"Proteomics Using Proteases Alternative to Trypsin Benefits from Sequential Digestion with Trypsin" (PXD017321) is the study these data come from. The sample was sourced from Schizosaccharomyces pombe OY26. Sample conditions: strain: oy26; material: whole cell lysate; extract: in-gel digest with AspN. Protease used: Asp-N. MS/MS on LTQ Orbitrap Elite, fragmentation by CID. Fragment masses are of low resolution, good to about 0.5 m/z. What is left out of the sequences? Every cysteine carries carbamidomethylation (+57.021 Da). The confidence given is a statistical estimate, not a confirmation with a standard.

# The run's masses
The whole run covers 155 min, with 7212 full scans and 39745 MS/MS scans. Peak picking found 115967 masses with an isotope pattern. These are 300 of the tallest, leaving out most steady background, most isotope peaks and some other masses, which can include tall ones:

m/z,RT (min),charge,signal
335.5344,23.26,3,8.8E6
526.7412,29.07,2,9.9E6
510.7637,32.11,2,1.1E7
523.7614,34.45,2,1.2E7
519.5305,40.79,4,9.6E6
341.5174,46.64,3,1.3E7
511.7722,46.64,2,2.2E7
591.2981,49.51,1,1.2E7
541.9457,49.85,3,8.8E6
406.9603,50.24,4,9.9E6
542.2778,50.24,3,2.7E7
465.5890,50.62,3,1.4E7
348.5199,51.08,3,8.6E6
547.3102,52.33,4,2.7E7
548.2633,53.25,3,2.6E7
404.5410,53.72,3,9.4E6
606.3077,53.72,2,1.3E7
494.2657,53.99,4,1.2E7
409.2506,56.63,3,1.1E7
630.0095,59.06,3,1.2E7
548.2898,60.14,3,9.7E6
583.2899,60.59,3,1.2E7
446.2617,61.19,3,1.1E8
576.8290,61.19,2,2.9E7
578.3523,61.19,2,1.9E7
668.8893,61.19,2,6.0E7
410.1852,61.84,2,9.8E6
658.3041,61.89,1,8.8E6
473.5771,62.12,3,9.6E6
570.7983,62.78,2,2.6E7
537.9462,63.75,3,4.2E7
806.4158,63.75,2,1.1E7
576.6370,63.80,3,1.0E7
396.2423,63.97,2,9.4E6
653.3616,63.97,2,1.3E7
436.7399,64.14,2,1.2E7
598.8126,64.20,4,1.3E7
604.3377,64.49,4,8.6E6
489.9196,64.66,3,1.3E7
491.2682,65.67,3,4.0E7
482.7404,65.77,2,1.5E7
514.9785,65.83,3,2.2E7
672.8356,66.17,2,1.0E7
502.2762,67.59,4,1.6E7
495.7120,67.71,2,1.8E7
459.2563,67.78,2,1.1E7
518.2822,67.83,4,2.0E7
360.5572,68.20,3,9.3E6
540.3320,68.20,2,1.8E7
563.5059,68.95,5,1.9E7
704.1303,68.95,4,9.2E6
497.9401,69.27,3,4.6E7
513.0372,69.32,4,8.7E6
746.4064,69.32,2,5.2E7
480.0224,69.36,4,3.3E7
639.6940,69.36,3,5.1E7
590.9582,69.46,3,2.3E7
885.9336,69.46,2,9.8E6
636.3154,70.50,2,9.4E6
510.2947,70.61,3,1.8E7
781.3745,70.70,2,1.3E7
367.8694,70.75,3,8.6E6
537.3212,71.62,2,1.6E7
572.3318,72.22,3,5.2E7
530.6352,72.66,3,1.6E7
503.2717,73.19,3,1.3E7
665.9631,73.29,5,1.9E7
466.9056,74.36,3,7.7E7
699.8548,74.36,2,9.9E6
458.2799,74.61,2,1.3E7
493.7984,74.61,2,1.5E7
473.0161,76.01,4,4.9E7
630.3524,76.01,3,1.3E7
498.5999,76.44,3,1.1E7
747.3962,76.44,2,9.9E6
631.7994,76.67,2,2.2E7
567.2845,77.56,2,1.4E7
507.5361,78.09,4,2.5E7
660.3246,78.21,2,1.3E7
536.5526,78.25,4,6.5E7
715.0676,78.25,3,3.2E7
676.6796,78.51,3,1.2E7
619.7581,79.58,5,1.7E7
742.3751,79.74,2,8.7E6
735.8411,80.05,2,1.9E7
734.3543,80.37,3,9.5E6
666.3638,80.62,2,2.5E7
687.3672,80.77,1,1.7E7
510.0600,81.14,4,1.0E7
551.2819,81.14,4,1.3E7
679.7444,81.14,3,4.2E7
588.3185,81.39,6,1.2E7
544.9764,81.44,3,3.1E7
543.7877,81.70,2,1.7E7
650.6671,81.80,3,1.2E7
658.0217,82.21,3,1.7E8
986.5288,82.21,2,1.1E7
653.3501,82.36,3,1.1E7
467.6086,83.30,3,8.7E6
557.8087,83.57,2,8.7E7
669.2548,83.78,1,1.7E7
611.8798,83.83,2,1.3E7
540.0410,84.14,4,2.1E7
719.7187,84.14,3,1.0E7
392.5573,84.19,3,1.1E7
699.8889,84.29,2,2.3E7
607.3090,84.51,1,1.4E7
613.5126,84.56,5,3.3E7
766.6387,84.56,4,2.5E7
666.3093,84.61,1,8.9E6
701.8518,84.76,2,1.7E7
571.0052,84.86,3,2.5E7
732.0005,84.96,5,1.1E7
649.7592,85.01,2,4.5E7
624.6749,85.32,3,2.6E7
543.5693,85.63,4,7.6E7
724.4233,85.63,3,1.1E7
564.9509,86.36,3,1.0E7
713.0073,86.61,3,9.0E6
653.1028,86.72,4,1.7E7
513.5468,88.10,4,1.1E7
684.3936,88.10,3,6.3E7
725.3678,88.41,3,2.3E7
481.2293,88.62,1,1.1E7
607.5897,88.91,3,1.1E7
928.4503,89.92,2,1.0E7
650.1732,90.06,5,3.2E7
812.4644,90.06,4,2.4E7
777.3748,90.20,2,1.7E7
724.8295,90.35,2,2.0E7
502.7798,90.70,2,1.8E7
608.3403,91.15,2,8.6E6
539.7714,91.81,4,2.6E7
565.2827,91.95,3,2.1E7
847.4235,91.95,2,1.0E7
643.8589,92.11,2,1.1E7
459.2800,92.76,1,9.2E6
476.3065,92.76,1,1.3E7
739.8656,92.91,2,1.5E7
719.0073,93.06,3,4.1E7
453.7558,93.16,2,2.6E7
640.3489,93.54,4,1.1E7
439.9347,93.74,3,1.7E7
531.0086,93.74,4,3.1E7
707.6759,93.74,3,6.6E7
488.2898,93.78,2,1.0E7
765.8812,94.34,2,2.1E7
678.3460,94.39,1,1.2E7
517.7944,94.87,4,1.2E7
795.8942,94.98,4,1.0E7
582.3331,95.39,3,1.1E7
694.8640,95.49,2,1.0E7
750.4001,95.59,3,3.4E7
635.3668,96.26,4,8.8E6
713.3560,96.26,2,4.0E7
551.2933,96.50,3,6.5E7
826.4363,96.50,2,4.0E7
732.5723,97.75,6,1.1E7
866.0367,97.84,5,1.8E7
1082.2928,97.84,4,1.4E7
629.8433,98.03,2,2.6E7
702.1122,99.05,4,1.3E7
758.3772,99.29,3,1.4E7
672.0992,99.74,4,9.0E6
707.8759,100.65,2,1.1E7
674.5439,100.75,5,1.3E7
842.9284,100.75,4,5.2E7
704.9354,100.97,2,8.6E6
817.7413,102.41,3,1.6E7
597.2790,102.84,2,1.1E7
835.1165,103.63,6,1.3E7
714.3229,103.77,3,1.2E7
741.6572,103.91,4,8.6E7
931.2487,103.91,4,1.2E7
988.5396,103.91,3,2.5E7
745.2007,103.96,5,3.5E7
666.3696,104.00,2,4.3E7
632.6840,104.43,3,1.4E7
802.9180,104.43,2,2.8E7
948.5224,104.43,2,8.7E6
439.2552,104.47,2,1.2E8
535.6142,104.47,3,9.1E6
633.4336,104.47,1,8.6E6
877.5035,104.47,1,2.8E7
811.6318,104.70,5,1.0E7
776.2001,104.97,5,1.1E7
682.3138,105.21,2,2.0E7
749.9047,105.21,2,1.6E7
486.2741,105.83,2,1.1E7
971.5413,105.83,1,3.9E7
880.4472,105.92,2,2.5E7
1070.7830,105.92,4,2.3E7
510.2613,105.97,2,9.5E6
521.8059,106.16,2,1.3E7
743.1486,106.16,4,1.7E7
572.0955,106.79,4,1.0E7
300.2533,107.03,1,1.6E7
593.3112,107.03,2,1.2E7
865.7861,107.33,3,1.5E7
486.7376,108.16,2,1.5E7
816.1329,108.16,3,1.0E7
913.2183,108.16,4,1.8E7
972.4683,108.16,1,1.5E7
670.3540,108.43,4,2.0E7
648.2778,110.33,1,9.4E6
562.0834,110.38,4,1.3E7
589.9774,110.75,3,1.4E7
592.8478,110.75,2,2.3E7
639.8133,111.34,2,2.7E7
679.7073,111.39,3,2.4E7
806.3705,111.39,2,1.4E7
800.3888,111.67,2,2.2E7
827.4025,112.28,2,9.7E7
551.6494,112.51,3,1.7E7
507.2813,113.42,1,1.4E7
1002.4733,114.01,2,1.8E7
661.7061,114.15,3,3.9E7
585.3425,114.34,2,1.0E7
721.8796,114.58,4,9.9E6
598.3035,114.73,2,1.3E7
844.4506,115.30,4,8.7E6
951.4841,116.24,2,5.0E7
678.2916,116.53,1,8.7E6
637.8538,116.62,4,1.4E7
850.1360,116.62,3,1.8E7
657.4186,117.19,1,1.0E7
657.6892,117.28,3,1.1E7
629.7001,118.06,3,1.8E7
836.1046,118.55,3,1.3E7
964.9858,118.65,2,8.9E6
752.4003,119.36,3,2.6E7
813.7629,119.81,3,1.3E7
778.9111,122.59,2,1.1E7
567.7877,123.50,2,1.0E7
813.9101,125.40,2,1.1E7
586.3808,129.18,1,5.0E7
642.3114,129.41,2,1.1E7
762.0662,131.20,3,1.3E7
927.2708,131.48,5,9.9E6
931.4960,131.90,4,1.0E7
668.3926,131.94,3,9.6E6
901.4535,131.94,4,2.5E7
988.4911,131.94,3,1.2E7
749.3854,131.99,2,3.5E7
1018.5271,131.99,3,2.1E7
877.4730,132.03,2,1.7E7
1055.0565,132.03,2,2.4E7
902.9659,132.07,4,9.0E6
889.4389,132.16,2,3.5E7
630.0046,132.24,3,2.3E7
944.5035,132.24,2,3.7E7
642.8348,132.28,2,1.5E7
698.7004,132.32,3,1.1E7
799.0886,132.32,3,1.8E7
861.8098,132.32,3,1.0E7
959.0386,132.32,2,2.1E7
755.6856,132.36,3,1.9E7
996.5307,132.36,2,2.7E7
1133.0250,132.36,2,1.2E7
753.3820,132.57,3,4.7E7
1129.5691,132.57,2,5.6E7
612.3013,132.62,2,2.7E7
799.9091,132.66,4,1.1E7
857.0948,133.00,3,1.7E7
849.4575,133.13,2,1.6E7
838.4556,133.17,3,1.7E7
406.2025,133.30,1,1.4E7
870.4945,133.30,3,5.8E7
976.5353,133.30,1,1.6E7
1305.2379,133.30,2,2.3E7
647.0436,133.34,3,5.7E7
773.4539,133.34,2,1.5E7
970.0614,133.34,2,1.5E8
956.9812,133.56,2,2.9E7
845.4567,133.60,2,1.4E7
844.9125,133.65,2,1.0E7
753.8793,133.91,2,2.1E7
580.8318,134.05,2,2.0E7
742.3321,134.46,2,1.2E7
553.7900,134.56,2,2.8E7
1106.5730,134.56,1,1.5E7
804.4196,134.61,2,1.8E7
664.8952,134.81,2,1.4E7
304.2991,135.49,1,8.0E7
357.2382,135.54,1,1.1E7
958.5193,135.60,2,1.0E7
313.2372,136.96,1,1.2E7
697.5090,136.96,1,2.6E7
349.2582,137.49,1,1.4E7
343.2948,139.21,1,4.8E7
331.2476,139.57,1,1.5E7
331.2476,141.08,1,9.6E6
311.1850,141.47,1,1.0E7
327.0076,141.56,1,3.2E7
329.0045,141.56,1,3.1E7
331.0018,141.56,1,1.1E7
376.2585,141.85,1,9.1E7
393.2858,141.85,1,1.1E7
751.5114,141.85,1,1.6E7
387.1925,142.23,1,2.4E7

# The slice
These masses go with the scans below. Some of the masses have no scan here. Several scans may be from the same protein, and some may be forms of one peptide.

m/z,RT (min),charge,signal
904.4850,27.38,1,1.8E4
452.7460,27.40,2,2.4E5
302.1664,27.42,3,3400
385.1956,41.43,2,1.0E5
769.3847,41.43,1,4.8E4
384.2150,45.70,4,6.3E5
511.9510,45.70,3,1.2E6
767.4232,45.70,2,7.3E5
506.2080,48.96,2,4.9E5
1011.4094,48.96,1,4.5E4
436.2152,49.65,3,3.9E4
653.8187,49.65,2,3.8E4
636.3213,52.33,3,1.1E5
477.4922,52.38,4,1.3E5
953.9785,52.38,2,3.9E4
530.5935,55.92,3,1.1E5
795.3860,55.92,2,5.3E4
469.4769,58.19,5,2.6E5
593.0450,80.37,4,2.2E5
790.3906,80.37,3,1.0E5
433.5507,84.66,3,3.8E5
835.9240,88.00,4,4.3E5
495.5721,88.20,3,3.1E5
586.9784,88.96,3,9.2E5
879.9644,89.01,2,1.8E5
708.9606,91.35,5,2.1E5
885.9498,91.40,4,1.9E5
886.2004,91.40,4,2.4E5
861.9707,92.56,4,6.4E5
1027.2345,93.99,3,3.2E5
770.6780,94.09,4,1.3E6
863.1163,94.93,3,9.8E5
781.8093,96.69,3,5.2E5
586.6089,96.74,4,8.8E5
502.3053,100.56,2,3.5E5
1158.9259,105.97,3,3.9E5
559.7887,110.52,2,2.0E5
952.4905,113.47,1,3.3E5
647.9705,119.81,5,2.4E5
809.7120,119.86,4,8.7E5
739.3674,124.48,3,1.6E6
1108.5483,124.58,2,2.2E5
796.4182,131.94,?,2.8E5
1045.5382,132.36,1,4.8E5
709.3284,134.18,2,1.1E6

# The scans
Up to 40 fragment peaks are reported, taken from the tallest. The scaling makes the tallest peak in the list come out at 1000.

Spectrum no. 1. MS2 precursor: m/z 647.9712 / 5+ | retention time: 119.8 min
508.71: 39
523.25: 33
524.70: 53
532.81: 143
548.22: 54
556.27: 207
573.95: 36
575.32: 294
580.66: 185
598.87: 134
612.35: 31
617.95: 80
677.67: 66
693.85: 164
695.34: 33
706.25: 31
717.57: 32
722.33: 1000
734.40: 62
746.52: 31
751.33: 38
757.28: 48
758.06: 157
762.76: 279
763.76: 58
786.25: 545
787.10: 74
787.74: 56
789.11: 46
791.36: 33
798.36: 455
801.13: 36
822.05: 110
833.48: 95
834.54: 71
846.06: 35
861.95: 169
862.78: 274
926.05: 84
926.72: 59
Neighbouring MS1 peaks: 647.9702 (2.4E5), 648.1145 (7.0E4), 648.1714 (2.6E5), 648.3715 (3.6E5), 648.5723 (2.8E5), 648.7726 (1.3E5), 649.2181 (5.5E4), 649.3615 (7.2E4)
Peak identities:
ion	m/z
y7	746.52
y11++	580.66
y14++ +GIL	722.33
y16++ +GA	786.25
b14++	762.76
b16++ +AA	833.48
b16+++	556.27
b17++ +G	861.95
b18+++ +A	598.87
b19++ +G	926.05
b19+++	617.95
b17+++ or a5	575.32
Candidate: DIKFVSLVHNTVLGAAGAGILNAEVAVKKGLM - 90%
Protein: Aspartate-semialdehyde dehydrogenase (hom2, P78780)

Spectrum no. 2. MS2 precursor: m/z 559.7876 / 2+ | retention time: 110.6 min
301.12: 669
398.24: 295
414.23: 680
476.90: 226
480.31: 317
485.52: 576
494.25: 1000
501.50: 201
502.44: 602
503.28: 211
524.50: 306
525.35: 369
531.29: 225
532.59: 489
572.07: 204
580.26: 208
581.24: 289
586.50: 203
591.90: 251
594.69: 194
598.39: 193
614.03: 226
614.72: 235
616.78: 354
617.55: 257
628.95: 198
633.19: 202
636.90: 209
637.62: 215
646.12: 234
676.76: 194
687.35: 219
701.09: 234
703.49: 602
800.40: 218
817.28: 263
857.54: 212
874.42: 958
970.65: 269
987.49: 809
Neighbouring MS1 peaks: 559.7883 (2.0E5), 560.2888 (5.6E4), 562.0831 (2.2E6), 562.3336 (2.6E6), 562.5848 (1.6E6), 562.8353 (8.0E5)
Peak identities:
ion	m/z
y5	502.44
y7 +SN	703.49
b8	817.28
b9 +G	874.42
b10 +I	987.49
y6-H2O	598.39
b4-H2O	398.24
b7-NH3	687.35
b8-NH3	800.40
b9-NH3	857.54
Candidate: DNSVSNSIGIL - 99%
Protein: Myosin-1 (myo1, Q9Y7Z8)

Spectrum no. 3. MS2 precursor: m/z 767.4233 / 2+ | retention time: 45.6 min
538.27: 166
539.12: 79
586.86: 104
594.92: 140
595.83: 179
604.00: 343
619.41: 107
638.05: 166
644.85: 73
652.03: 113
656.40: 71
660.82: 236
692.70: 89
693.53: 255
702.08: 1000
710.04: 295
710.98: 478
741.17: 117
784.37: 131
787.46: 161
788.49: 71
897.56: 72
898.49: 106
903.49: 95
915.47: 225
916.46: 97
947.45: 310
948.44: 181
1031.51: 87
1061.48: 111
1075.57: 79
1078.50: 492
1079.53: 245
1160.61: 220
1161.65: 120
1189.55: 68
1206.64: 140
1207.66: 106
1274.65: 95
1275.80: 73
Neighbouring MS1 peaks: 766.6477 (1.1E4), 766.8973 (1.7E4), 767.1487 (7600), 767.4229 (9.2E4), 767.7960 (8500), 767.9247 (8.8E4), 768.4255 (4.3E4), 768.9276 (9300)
Peak identities:
ion	m/z
y6	787.46
y7 +Q	915.47
y8 +Y	1078.50
y9 +K	1206.64
y9++	604.00
y11++ +VI	710.04
b5	619.41
b7 +QR	903.49
b8 +Q	1031.51
b9 +E	1160.61
b10 +N	1274.65
b10++	638.05
b11++ +K	702.08
y7-H2O	897.56
y7-NH3	898.49
y8-NH3	1061.48
y9-NH3	1189.55
y6 isotope	788.49
y7 isotope	916.46
y8 isotope	1079.53
b9 isotope	1161.65
y9 isotope	1207.66
b10 isotope	1275.80
Candidate: DVIKYQRQENKL - 99%
Protein: Aspartate-semialdehyde dehydrogenase (hom2, P78780)

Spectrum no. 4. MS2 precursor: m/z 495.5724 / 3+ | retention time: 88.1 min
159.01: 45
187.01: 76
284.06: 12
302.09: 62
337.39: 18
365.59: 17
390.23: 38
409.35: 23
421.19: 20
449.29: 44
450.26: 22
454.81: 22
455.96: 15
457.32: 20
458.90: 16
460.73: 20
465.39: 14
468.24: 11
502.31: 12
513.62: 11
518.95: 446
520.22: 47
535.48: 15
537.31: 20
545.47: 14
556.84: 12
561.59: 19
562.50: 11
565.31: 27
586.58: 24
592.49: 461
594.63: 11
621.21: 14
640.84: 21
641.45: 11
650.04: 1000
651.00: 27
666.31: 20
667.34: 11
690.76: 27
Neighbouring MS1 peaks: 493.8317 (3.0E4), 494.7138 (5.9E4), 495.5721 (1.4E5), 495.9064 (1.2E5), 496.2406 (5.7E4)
Peak identities:
ion	m/z
y3 +SFR	409.35
y4 +K	537.31
y5 +E	666.31
y6++ +I	390.23
y7++ +E	454.81
y9++ +AG	518.95
y10++ +F	592.49
y11++ +D	650.04
b2 +DA	187.01
b3 +D	302.09
b4 +F	449.29
b5 +A	520.22
y11-H2O++	640.84
a2	159.01
y5 isotope	667.34
Candidate: DADFAGEIEKSFR - 99%
Protein: Aspartate-semialdehyde dehydrogenase (hom2, P78780)

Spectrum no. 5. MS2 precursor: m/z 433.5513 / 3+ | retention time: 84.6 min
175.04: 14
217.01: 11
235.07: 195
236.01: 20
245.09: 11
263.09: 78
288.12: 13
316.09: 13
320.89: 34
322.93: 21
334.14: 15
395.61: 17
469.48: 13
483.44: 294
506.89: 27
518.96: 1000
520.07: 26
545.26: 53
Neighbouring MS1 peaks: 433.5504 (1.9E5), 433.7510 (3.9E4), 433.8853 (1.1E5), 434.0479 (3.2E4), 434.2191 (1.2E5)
Peak identities:
ion	m/z
y8++	483.44
y9++ +A	518.96
b2 +DF	263.09
a2	235.07
Candidate: DFAGEIEKSFR - 90%
Protein: Aspartate-semialdehyde dehydrogenase (hom2, P78780)

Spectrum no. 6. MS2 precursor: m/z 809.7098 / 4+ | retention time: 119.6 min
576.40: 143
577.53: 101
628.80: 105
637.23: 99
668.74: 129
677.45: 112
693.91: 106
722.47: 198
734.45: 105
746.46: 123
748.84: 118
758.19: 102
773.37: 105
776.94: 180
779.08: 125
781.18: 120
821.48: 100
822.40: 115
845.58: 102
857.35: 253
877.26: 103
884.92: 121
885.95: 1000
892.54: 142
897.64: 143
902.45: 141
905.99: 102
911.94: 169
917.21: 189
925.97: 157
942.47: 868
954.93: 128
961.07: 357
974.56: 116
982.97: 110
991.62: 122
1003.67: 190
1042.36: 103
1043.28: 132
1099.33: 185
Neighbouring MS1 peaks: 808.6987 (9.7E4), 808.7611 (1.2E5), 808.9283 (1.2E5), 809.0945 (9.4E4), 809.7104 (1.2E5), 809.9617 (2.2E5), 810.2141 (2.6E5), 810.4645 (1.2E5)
Peak identities:
ion	m/z
y5	576.40
y7 +AV	746.46
y8 +V	845.58
y9 +E	974.56
y17++	821.48
y18++ +A	857.35
y19++ +G	885.95
y20++ +L	942.47
y21++ +V	991.62
y22++ +T	1042.36
y23++ +N	1099.33
b8	902.45
b12++	677.45
b18++	897.64
b19++ +G	925.97
Candidate: DIKFVSLVHNTVLGAAGAGILNAEVAVKKGLM - 99%
Protein: Aspartate-semialdehyde dehydrogenase (hom2, P78780)

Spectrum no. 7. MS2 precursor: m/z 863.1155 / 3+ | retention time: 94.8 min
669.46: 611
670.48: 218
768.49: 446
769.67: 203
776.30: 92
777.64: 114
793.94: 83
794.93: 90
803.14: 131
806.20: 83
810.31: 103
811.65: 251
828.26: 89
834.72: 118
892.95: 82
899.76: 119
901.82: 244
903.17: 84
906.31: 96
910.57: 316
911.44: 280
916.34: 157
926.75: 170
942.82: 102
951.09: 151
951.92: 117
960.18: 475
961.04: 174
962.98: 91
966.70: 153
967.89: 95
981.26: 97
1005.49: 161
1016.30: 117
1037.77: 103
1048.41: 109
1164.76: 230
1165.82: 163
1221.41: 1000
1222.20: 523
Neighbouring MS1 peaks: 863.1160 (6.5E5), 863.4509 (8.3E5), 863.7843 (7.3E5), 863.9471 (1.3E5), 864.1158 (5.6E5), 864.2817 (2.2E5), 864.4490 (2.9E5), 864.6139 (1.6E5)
Peak identities:
ion	m/z
y6	669.46
y7 +V	768.49
y9 +VV	966.70
y10 +A	1037.77
b15++	811.65
b17++ +VV	910.57
b18++ +V	960.18
b22++	1164.76
b23++ +L	1221.41
y6 isotope	670.48
y7 isotope	769.67
y9 isotope	967.89
Candidate: DRGCIITNSNCSTAAVVVPLKALQ - 90%
Protein: Aspartate-semialdehyde dehydrogenase (hom2, P78780)

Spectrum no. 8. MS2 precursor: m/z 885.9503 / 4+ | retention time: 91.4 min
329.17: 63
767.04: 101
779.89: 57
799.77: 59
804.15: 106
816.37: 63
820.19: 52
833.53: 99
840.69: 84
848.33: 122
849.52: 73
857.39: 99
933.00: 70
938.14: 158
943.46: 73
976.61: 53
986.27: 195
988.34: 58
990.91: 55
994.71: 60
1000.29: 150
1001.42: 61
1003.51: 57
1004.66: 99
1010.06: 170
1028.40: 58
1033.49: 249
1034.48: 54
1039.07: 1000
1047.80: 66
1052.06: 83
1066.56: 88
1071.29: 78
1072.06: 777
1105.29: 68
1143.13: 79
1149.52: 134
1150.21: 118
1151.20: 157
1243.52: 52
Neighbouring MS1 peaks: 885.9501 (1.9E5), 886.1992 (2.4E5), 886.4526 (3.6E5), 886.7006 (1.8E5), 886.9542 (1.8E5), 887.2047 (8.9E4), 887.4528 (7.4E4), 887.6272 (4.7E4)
Peak identities:
ion	m/z
y8	848.33
y9 +K	976.61
y15++	840.69
y21++	1149.52
y21+++	767.04
y25+++	943.46
b3 +DNV	329.17
b11	1243.52
b8-NH3	857.39
y18-H2O++ or y26+++	986.27
y8 isotope	849.52
Candidate: DNVVSAQCNRVPVIDGHLMCISVKFAKTSPTP - 90%
Protein: Aspartate-semialdehyde dehydrogenase (hom2, P78780)

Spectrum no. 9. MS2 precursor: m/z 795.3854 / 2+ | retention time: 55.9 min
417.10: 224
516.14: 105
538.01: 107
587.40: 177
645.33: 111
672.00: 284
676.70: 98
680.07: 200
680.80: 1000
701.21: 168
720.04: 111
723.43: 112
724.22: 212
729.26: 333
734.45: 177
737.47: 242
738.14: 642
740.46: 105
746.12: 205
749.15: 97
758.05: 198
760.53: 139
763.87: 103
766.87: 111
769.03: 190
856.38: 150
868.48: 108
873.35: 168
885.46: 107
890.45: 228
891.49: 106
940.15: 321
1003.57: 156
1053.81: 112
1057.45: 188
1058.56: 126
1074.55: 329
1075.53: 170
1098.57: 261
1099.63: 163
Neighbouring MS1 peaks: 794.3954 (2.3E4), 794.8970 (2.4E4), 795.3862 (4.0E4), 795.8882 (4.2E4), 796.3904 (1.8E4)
Peak identities:
ion	m/z
y7	734.45
y8 +R	890.45
y9 +I	1003.57
y10 +A	1074.55
y10++	538.01
y12++ +WV	680.80
y13++ +D	738.14
b3 +DDW	417.10
b4 +V	516.14
b7 +AIR	856.38
b9 +NK	1098.57
b13++	758.05
y11++ or b5	587.40
y8 isotope	891.49
y10 isotope	1075.53
b9 isotope	1099.63
Candidate: DDWVAIRNKSSQNG - 99%
Protein: Myosin-1 (myo1, Q9Y7Z8)

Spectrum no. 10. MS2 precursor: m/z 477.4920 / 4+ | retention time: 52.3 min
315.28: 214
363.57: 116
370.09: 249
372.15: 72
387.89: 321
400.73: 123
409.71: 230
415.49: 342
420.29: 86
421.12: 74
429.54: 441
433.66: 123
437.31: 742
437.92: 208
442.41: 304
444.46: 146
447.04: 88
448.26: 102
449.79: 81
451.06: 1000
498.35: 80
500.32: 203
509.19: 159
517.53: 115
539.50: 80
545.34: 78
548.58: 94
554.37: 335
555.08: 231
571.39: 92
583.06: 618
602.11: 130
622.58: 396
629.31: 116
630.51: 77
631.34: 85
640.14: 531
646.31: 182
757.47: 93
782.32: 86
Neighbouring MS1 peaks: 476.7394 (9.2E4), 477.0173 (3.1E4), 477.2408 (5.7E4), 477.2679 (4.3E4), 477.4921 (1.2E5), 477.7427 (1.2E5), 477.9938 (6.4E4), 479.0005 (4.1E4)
Peak identities:
ion	m/z
y7++	387.89
y8++ +V	437.31
y10++ +YA	554.37
y10+++	370.09
y11++ +G	583.06
y12++ +N	640.14
b4	500.32
b5 +E	629.31
b5++	315.28
b6++ +N	372.15
b7++ +G	400.73
y5-NH3	571.39
y7-NH3	757.47
y10-H2O++	545.34
b7-H2O	782.32
Candidate: DRNNENGYAVSVGRIRS - 90%
Protein: Aspartate-semialdehyde dehydrogenase (hom2, P78780)

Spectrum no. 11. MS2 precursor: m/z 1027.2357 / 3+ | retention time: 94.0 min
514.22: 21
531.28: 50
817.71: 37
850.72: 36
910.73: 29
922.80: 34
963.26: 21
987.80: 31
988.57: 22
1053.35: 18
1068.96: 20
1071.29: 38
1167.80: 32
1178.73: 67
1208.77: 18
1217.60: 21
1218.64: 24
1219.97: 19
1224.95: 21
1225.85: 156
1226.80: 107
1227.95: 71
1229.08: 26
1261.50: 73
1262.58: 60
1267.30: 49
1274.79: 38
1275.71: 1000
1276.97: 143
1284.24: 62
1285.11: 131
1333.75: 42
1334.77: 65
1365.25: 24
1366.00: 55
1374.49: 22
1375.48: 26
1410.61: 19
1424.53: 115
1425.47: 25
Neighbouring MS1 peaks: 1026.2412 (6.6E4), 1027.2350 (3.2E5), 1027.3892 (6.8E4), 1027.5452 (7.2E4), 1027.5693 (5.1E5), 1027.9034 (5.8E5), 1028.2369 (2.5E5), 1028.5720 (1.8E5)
Peak identities:
ion	m/z
y5	531.28
y23++	1284.24
y24++ +V	1333.75
b19++	1071.29
b22++ +PLV	1225.85
b25++ +VPT	1374.49
y5-NH3	514.22
Candidate: DANLVIVSNAKNYRREPTVPLVVPTVNT - 90%
Protein: Aspartate-semialdehyde dehydrogenase (hom2, P78780)

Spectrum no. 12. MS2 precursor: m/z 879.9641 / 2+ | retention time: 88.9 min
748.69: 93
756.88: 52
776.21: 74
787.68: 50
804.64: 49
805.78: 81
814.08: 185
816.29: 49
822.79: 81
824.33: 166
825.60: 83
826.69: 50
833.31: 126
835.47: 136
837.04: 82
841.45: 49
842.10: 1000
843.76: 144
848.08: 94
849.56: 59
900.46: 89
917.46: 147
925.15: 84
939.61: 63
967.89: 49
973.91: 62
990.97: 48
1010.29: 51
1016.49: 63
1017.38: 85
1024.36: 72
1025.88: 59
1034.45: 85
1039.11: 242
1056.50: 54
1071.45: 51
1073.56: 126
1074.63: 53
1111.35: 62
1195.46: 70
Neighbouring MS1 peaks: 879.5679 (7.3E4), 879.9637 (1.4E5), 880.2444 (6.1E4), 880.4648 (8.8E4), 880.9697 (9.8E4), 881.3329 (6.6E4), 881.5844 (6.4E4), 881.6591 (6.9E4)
Peak identities:
ion	m/z
y9	917.46
y10 +R	1073.56
y15++	822.79
b7	842.10
b8 +P	939.61
y9-NH3	900.46
y10-NH3	1056.50
b7-H2O	824.33
b7-NH3	825.60
b7-NH3 isotope	826.69
y10 isotope	1074.63
Candidate: DLIESKRPPGLFAAMN - 90%
Protein: Myosin-1 (myo1, Q9Y7Z8)

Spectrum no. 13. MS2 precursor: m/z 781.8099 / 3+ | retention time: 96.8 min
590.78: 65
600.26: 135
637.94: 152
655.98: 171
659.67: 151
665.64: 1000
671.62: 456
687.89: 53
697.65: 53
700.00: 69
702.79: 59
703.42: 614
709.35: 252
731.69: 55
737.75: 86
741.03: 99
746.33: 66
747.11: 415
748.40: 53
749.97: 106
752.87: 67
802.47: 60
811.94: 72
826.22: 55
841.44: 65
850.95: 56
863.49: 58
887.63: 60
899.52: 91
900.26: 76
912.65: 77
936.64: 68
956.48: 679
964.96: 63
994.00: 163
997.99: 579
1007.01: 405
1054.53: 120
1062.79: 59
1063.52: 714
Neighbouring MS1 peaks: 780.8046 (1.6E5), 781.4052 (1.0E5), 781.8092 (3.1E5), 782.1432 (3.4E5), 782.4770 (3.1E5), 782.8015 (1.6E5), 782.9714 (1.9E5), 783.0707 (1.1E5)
Peak identities:
ion	m/z
b17++	826.22
b18++ +F	899.52
b18+++	600.26
b19++ +I	956.48
b20++ +T	1007.01
b20+++	671.62
b21++ +L	1063.52
b21+++	709.35
b22+++ +L	747.11
b21-H2O++ or b21-NH3++	1054.53
Candidate: AIKKVGILGATGTVGQRFITLLS - 90%
Protein: Aspartate-semialdehyde dehydrogenase (hom2, P78780)

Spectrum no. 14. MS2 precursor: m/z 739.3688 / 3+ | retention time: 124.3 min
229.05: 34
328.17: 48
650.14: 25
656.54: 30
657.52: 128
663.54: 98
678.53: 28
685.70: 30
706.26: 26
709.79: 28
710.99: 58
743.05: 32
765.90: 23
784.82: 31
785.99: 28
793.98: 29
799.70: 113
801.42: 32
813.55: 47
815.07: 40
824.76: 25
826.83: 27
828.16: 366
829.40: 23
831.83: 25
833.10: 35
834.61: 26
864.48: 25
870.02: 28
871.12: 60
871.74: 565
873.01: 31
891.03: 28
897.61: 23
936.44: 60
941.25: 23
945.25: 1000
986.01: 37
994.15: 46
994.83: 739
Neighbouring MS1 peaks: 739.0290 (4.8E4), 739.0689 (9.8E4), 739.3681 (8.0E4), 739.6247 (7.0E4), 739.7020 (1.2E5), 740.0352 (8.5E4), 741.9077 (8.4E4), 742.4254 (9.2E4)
Peak identities:
ion	m/z
y13++	743.05
y14++ +L	799.70
y15++ +G	828.16
y16++ +S	871.74
y17++ +F	945.25
y18++ +V	994.83
y18+++	663.54
b2 +DI	229.05
b3 +V	328.17
y18-H2O+++	657.52
Candidate: DIVFSGLDADFAGEIEKSFR - 90%
Protein: Aspartate-semialdehyde dehydrogenase (hom2, P78780)

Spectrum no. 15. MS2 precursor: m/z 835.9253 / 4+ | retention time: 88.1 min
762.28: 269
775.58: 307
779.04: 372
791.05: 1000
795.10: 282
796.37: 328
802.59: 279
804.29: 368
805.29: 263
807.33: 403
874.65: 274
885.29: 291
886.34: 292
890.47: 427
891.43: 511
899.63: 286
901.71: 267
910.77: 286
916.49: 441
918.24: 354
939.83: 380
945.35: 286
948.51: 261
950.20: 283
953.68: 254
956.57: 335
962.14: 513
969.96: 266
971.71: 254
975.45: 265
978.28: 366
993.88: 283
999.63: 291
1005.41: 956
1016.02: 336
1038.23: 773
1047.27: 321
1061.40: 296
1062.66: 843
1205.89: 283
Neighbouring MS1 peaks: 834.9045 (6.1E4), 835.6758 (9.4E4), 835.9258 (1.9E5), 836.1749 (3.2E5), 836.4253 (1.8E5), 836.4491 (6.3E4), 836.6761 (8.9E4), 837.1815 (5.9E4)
Peak identities:
ion	m/z
y16++	969.96
y18++ +PS	1061.40
y20++ +CQ	1205.89
y20+++	804.29
y24+++	962.14
b7	802.59
b15++	918.24
Candidate: DLVETLMKCQPSYIRTIKPNQTKSPNDY at M+1 - 70%
Protein: Myosin-1 (myo1, Q9Y7Z8), if the peptide is right

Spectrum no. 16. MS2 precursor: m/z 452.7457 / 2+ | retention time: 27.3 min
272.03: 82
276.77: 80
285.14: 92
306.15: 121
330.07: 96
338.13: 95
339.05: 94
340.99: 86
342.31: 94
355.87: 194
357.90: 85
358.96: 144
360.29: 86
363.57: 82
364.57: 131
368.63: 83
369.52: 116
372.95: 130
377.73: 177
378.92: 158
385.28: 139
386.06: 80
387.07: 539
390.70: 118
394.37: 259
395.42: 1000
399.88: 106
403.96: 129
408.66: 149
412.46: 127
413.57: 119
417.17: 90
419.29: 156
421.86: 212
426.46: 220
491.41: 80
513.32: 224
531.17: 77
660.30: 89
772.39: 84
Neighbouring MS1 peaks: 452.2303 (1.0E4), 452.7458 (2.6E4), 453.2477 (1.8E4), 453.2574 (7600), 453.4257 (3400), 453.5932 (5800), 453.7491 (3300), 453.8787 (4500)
Peak identities:
ion	m/z
y7++	395.42
b2 +DR	272.03
b3 +I	385.28
b4 +K	513.32
b7 +TSA	772.39
b7++	387.07
Candidate: DRIKTSAN - 85%
Protein: Myosin-1 (myo1, Q9Y7Z8)

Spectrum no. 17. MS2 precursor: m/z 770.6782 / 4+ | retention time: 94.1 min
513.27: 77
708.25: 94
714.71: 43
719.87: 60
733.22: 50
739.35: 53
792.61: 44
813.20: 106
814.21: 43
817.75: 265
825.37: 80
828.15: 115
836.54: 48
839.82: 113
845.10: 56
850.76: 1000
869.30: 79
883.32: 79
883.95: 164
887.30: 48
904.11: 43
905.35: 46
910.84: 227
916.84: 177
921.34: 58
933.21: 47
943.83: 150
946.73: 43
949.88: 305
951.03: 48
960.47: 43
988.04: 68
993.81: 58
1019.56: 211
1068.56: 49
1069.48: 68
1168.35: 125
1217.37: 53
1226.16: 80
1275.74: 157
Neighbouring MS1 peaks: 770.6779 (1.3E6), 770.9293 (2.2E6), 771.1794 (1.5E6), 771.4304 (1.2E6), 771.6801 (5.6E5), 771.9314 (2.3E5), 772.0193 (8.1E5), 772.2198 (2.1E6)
Peak identities:
ion	m/z
y15++	839.82
b22+++	817.75
b23+++ +V	850.76
b25+++ +PT	916.84
b26+++ +V	949.88
b7-NH3	708.25
b25-H2O+++ or b25-NH3+++	910.84
Candidate: DANLVIVSNAKNYRREPTVPLVVPTVNT - 90%
Protein: Aspartate-semialdehyde dehydrogenase (hom2, P78780)

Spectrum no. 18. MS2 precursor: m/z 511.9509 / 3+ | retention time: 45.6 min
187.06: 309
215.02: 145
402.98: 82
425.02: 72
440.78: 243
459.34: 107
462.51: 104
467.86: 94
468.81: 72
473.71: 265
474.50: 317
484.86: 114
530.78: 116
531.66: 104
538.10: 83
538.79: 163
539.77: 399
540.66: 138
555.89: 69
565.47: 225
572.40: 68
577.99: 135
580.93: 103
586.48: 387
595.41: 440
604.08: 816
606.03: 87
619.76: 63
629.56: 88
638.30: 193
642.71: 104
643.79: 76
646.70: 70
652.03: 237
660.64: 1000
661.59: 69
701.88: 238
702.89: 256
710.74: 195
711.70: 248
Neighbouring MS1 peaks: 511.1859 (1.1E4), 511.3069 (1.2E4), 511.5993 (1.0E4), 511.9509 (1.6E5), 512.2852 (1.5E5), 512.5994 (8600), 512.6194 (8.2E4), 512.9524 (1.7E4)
The same neutral mass as scan 3, in a different charge state and at about the same time. Recurring here: scan 3's b10++, b11++ and y9++.
Peak identities:
ion	m/z
y8++	539.77
y9++ +K	604.08
y10++ +I	660.64
y10+++	440.78
b2 +DV	215.02
b9++	580.93
b10++ +N	638.30
b11++ +K	701.88
a2	187.06
Candidate: DVIKYQRQENKL - 99%
Protein: Aspartate-semialdehyde dehydrogenase (hom2, P78780)

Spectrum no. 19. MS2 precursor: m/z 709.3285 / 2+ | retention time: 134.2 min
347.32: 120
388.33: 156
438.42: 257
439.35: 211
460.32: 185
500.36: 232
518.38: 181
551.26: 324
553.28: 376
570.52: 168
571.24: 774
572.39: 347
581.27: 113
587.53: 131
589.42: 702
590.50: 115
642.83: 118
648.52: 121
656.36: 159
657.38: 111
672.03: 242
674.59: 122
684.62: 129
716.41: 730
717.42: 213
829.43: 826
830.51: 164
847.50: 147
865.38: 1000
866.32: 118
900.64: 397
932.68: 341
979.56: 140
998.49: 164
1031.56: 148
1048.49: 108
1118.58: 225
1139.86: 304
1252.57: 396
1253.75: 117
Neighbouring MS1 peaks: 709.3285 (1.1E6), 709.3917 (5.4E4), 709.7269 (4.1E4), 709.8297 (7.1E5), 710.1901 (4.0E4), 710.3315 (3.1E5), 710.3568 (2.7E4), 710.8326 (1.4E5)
Peak identities:
ion	m/z
y4	553.28
y5 +Y	716.41
y6 +I	829.43
y7 +A	900.64
y8 +M	1031.56
y9 +S	1118.58
b5	518.38
b6 +A	589.42
b8 +IY	865.38
b9 +N	979.56
b11 +CL	1252.57
b5-H2O	500.36
b8-H2O	847.50
b6 isotope	590.50
y5 isotope	717.42
y6 isotope	830.51
b8 isotope	866.32
b11 isotope	1253.75
Candidate: DALSMAIYNCLF - 99%
Protein: Myosin-1 (myo1, Q9Y7Z8)

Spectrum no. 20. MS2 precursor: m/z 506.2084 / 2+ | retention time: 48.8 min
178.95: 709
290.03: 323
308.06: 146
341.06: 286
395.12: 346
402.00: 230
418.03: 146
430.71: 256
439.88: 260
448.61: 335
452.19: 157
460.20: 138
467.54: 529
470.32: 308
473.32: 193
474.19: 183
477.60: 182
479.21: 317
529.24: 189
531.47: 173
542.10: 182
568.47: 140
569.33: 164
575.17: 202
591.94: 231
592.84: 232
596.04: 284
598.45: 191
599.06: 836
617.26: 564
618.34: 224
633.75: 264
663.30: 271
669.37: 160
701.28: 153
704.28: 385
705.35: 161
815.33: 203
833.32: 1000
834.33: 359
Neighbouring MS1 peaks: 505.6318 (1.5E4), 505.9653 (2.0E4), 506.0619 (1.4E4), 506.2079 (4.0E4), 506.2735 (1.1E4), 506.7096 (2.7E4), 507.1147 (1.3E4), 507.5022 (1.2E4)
Peak identities:
ion	m/z
y1 +C	178.95
y2 +E	308.06
y3 +S	395.12
y4 +F	542.10
y7++ +PKE	448.61
b3 +DPK	341.06
b4 +E	470.32
b5 +F	617.26
b6 +S	704.28
b7 +E	833.32
y2-H2O	290.03
b4-H2O	452.19
b7-H2O	815.33
b5 isotope	618.34
b6 isotope	705.35
b7 isotope	834.33
Candidate: DPKEFSEC - 99%
Protein: Aspartate-semialdehyde dehydrogenase (hom2, P78780)

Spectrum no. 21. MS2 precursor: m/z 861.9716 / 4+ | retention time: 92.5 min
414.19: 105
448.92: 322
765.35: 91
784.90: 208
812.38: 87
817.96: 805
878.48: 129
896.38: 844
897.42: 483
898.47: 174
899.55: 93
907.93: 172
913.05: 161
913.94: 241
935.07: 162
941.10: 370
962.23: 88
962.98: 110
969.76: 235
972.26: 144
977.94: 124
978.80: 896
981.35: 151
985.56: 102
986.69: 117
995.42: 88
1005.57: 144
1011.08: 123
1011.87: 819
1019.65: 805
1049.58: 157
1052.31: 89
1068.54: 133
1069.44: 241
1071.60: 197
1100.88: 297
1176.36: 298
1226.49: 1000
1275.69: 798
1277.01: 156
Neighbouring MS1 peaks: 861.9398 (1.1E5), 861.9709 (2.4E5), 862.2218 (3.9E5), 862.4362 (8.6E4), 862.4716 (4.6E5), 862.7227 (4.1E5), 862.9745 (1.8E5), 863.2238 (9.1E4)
Peak identities:
ion	m/z
y8	896.38
y8++	448.92
y9 +V	995.42
b4	414.19
b8	812.38
b21++	1176.36
b23++ +VV	1275.69
b17-H2O++	962.23
y8-H2O or y23+++	878.48
y8 isotope	897.42
Candidate: DANLVIVSNAKNYRREPTVPLVVPTVNTDHL - 60%
Protein: Aspartate-semialdehyde dehydrogenase (hom2, P78780), if the peptide is right

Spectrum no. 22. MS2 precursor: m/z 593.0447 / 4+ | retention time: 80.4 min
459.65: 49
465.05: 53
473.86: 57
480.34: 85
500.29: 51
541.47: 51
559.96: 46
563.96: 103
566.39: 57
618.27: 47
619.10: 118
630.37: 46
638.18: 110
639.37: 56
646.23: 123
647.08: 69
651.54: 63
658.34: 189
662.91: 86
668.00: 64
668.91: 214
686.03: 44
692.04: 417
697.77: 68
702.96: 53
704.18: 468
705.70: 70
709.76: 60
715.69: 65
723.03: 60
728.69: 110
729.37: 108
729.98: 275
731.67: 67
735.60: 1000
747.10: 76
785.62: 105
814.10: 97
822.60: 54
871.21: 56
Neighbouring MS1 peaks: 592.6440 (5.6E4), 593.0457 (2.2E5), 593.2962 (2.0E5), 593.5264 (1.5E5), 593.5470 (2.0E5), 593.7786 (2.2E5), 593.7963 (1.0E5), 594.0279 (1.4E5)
Against scan 10, the neutral mass is about 462.21 Da heavier. The peaks in common include that scan's b4. Moved by the same mass, divided by the ion's charge: that scan's y7++ to 619.10 (y11++ here), y10++ to 785.62 (y14++ here), y11++ to 814.10 (y15++ here).
Peak identities:
ion	m/z
y11++	619.10
y13++ +AV	704.18
y14++ +Y	785.62
y15++ +G	814.10
b4	500.29
b20+++	735.60
Candidate: DRNNENGYAVSVGRIRSDSIF - 99%
Protein: Aspartate-semialdehyde dehydrogenase (hom2, P78780)

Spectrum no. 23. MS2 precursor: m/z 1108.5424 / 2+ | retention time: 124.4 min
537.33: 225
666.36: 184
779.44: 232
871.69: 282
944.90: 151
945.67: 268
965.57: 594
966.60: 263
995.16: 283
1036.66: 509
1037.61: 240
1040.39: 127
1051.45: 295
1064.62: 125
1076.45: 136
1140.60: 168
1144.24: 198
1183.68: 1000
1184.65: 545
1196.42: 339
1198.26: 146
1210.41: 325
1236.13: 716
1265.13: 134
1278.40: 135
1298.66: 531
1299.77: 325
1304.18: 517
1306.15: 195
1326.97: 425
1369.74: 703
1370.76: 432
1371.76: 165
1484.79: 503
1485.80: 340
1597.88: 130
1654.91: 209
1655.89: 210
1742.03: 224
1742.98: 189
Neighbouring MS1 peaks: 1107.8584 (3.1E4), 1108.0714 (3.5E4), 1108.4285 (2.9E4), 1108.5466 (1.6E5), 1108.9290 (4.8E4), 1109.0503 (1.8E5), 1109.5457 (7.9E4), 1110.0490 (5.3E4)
Peak identities:
ion	m/z
y4	537.33
y5 +E	666.36
y6 +I	779.44
y8 +GE	965.57
y9 +A	1036.66
y10 +F	1183.68
y11 +D	1298.66
y12 +A	1369.74
y13 +D	1484.79
y14 +L	1597.88
y15 +G	1654.91
y16 +S	1742.03
y16++	871.69
y17++ +F	944.90
y8 isotope	966.60
y9 isotope	1037.61
y10 isotope	1184.65
y11 isotope	1299.77
y12 isotope	1370.76
y13 isotope	1485.80
y15 isotope	1655.89
y16 isotope	1742.98
Candidate: DIVFSGLDADFAGEIEKSFR - 99%
Protein: Aspartate-semialdehyde dehydrogenase (hom2, P78780)

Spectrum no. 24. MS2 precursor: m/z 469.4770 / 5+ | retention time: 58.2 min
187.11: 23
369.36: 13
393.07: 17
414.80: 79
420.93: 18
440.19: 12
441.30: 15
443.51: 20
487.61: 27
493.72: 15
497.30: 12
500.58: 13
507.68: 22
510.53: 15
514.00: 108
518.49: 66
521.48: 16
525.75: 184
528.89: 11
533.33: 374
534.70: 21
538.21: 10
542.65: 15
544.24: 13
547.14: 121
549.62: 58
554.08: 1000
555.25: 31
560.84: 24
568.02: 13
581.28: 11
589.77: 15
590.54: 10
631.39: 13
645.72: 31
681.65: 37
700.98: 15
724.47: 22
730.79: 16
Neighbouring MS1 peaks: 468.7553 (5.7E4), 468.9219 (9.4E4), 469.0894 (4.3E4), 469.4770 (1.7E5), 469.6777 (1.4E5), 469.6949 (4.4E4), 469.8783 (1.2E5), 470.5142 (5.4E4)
Peak identities: none
Candidate: not identified

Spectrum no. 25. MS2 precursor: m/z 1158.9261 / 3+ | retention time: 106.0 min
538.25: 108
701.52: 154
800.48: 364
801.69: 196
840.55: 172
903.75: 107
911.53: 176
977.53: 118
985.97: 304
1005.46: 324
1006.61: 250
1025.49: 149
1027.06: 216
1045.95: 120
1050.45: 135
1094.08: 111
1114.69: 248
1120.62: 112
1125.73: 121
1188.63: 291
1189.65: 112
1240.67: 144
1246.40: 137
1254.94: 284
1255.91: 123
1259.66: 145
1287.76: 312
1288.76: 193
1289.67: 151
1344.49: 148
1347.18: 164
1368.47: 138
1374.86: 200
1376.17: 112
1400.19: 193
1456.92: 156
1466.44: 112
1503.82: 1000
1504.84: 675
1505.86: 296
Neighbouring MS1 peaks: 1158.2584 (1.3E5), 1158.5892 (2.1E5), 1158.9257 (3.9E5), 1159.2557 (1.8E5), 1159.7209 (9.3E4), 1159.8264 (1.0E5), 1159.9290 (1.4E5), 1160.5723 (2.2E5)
Peak identities:
ion	m/z
y18++	1050.45
b7	840.55
b8 +A	911.53
b9 +N	1025.49
b10 +Y	1188.63
b11 +V	1287.76
b12 +S	1374.86
b22++	1254.94
y17++ or b17++	985.97
y13 or b13	1503.82
b10 isotope	1189.65
b11 isotope	1288.76
Candidate: DQVREVLANYVSEPQKLGCYSAPKQAIYVF at M+2 - 85%
Protein: Aspartate-semialdehyde dehydrogenase (hom2, P78780)

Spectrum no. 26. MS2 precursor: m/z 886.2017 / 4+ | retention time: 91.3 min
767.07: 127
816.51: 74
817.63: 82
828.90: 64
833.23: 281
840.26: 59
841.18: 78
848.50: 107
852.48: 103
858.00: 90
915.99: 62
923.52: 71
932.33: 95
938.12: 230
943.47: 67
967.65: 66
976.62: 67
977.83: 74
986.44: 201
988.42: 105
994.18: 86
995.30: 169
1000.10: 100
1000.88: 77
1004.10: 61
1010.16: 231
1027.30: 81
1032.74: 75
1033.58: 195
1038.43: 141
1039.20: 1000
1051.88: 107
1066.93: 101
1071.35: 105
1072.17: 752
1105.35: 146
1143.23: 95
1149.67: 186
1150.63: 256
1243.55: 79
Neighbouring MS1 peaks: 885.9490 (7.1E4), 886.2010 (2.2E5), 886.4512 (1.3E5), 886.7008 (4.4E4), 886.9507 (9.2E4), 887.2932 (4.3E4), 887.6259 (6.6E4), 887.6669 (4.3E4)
Peak identities:
ion	m/z
y8	848.50
y9 +K	976.62
y18++	995.30
y19++ +I	1051.88
y21++ +PV	1149.67
y21+++	767.07
b9	988.42
b11 +RV	1243.55
Candidate: DNVVSAQCNRVPVIDGHLMCISVKFAKTSPTP at M+1 - 90%
Protein: Aspartate-semialdehyde dehydrogenase (hom2, P78780)

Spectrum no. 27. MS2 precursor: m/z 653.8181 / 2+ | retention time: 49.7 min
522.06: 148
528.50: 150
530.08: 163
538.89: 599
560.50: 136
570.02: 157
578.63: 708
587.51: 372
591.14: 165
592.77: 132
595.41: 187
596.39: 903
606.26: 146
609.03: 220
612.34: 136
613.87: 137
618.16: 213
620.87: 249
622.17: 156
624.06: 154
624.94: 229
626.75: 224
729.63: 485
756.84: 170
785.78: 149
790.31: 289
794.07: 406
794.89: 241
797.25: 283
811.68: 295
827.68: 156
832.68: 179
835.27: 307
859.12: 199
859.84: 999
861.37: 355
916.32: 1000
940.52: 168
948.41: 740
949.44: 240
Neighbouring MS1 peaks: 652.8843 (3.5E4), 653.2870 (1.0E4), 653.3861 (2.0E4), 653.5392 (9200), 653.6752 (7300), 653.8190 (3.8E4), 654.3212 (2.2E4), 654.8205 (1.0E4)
Peak identities:
ion	m/z
y6	790.31
y7 +A	861.37
y8 +S	948.41
y9++ +K	538.89
y10++ +D	596.39
y5-H2O	612.34
b8-H2O	916.32
y8 isotope	949.44
Candidate: DDKSACEQILK - 99%
Protein: Myosin-1 (myo1, Q9Y7Z8)

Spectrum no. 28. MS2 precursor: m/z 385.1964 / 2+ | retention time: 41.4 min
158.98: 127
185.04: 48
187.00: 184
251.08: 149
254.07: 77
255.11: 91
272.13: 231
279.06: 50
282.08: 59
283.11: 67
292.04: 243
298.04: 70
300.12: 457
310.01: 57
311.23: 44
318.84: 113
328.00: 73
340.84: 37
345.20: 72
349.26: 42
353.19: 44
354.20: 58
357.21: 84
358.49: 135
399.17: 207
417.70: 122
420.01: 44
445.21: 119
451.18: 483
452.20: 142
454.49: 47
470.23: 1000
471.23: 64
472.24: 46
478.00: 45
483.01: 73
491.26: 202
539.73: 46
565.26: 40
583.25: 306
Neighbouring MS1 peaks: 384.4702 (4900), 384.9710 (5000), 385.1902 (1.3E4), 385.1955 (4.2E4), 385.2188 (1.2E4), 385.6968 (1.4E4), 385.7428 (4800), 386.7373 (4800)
Peak identities:
ion	m/z
y3 +AHA	298.04
y4 +T	399.17
y5 +A	470.23
y6 +I	583.25
y6++	292.04
b2 +DA	187.00
b3 +I	300.12
b5 +AT	472.24
y6-H2O	565.26
b3-H2O	282.08
b4-H2O	353.19
a2	158.98
a3	272.13
y5 isotope	471.23
Candidate: DAIATAHA - 99%
Protein: Myosin-1 (myo1, Q9Y7Z8)

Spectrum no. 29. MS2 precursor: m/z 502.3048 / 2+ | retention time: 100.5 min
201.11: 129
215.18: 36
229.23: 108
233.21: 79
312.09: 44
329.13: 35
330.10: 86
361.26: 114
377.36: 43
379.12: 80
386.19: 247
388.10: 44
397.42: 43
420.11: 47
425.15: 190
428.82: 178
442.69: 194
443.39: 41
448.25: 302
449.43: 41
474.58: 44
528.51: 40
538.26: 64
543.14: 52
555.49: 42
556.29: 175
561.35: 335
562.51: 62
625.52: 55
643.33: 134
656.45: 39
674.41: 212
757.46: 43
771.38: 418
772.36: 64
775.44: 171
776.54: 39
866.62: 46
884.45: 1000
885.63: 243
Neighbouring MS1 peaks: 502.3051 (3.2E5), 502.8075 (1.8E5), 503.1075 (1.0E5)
Peak identities:
ion	m/z
y2 +IT	233.21
y3 +K	361.26
y4 +S	448.25
y5 +L	561.35
y6 +L	674.41
y7 +T	775.44
b2 +DL	229.23
b3 +T	330.10
b5 +LL	556.29
b6 +S	643.33
b7 +K	771.38
b7++	386.19
b8 +I	884.45
b8++	442.69
y2-H2O	215.18
y6-H2O	656.45
y7-H2O	757.46
b3-H2O	312.09
b4-H2O	425.15
b5-H2O	538.26
b8-H2O	866.62
a2	201.11
y4 isotope	449.43
y5 isotope	562.51
b7 isotope	772.36
y7 isotope	776.54
b8 isotope	885.63
Candidate: DLTLLSKIT - 99%
Protein: Myosin-1 (myo1, Q9Y7Z8)

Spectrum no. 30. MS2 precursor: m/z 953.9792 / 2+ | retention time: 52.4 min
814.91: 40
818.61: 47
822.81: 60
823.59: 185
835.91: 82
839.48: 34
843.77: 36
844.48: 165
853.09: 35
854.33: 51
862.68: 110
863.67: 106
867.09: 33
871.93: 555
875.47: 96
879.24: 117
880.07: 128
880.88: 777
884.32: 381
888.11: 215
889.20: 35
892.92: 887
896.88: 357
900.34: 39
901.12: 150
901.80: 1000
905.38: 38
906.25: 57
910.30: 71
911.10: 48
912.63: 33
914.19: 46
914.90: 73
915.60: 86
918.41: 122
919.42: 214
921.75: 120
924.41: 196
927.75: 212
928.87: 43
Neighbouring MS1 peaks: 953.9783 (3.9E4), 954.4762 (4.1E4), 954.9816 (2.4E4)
Peak identities: none
Candidate: DRNNENGYAVSVGRIRS - 90%
Protein: Aspartate-semialdehyde dehydrogenase (hom2, P78780)

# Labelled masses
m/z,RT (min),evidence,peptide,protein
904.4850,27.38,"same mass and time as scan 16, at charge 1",DRIKTSAN,myo1
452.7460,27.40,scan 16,DRIKTSAN,myo1
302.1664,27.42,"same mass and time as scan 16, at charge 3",DRIKTSAN,myo1
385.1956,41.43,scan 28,DAIATAHA,myo1
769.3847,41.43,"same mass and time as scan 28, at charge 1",DAIATAHA,myo1
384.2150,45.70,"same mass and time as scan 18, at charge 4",DVIKYQRQENKL,hom2
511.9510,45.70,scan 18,DVIKYQRQENKL,hom2
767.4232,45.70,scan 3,DVIKYQRQENKL,hom2
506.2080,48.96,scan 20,DPKEFSEC,hom2
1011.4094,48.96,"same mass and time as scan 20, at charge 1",DPKEFSEC,hom2
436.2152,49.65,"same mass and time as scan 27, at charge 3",DDKSACEQILK,myo1
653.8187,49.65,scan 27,DDKSACEQILK,myo1
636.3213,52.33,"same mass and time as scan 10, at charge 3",DRNNENGYAVSVGRIRS,hom2
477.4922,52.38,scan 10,DRNNENGYAVSVGRIRS,hom2
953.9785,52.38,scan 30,DRNNENGYAVSVGRIRS,hom2
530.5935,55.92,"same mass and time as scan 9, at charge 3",DDWVAIRNKSSQNG,myo1
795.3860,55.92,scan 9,DDWVAIRNKSSQNG,myo1
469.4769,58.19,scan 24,unknown,-
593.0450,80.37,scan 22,DRNNENGYAVSVGRIRSDSIF,hom2
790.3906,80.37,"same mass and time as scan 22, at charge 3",DRNNENGYAVSVGRIRSDSIF,hom2
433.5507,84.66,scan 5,DFAGEIEKSFR,hom2
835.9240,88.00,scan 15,DLVETLMKCQPSYIRTIKPNQTKSPNDY at M+1 (uncertain),"myo1, if the peptide is right"
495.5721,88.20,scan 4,DADFAGEIEKSFR,hom2
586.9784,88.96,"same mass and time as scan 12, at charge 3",DLIESKRPPGLFAAMN,myo1
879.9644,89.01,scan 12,DLIESKRPPGLFAAMN,myo1
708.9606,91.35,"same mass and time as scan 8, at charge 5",DNVVSAQCNRVPVIDGHLMCISVKFAKTSPTP,hom2
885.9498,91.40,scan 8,DNVVSAQCNRVPVIDGHLMCISVKFAKTSPTP,hom2
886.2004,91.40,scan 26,DNVVSAQCNRVPVIDGHLMCISVKFAKTSPTP at M+1,hom2
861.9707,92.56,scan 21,DANLVIVSNAKNYRREPTVPLVVPTVNTDHL (uncertain),"hom2, if the peptide is right"
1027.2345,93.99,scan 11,DANLVIVSNAKNYRREPTVPLVVPTVNT,hom2
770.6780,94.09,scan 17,DANLVIVSNAKNYRREPTVPLVVPTVNT,hom2
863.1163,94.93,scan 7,DRGCIITNSNCSTAAVVVPLKALQ,hom2
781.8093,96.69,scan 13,AIKKVGILGATGTVGQRFITLLS,hom2
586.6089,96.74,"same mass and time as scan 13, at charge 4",AIKKVGILGATGTVGQRFITLLS,hom2
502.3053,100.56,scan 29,DLTLLSKIT,myo1
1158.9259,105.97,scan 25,DQVREVLANYVSEPQKLGCYSAPKQAIYVF at M+2,hom2
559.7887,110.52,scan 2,DNSVSNSIGIL,myo1
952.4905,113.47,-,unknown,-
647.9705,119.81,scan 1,DIKFVSLVHNTVLGAAGAGILNAEVAVKKGLM,hom2
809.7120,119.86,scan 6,DIKFVSLVHNTVLGAAGAGILNAEVAVKKGLM,hom2
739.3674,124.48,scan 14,DIVFSGLDADFAGEIEKSFR,hom2
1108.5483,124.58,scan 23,DIVFSGLDADFAGEIEKSFR,hom2
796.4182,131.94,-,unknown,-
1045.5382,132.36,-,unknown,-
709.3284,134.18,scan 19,DALSMAIYNCLF,myo1

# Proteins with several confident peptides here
- Scans 1, 3, 4, 5, 6, 7, 8, 10, 11, 13, 14, 17, 18, 20, 22, 23, 25, 26 and 30: 13 peptides of Aspartate-semialdehyde dehydrogenase (hom2, P78780). These scans cover residues 2-24, 70-125, 129-164, 231-292 and 305-357 of its 357 residues. Scan 21 may belong here too.
- Scans 2, 9, 12, 16, 19, 27, 28 and 29: 8 peptides of Myosin-1 (myo1, Q9Y7Z8). These scans cover residues 44-52, 377-388, 403-413, 474-497, 587-594, 678-688 and 881-894 of its 1217 residues. Scan 15 may belong here too.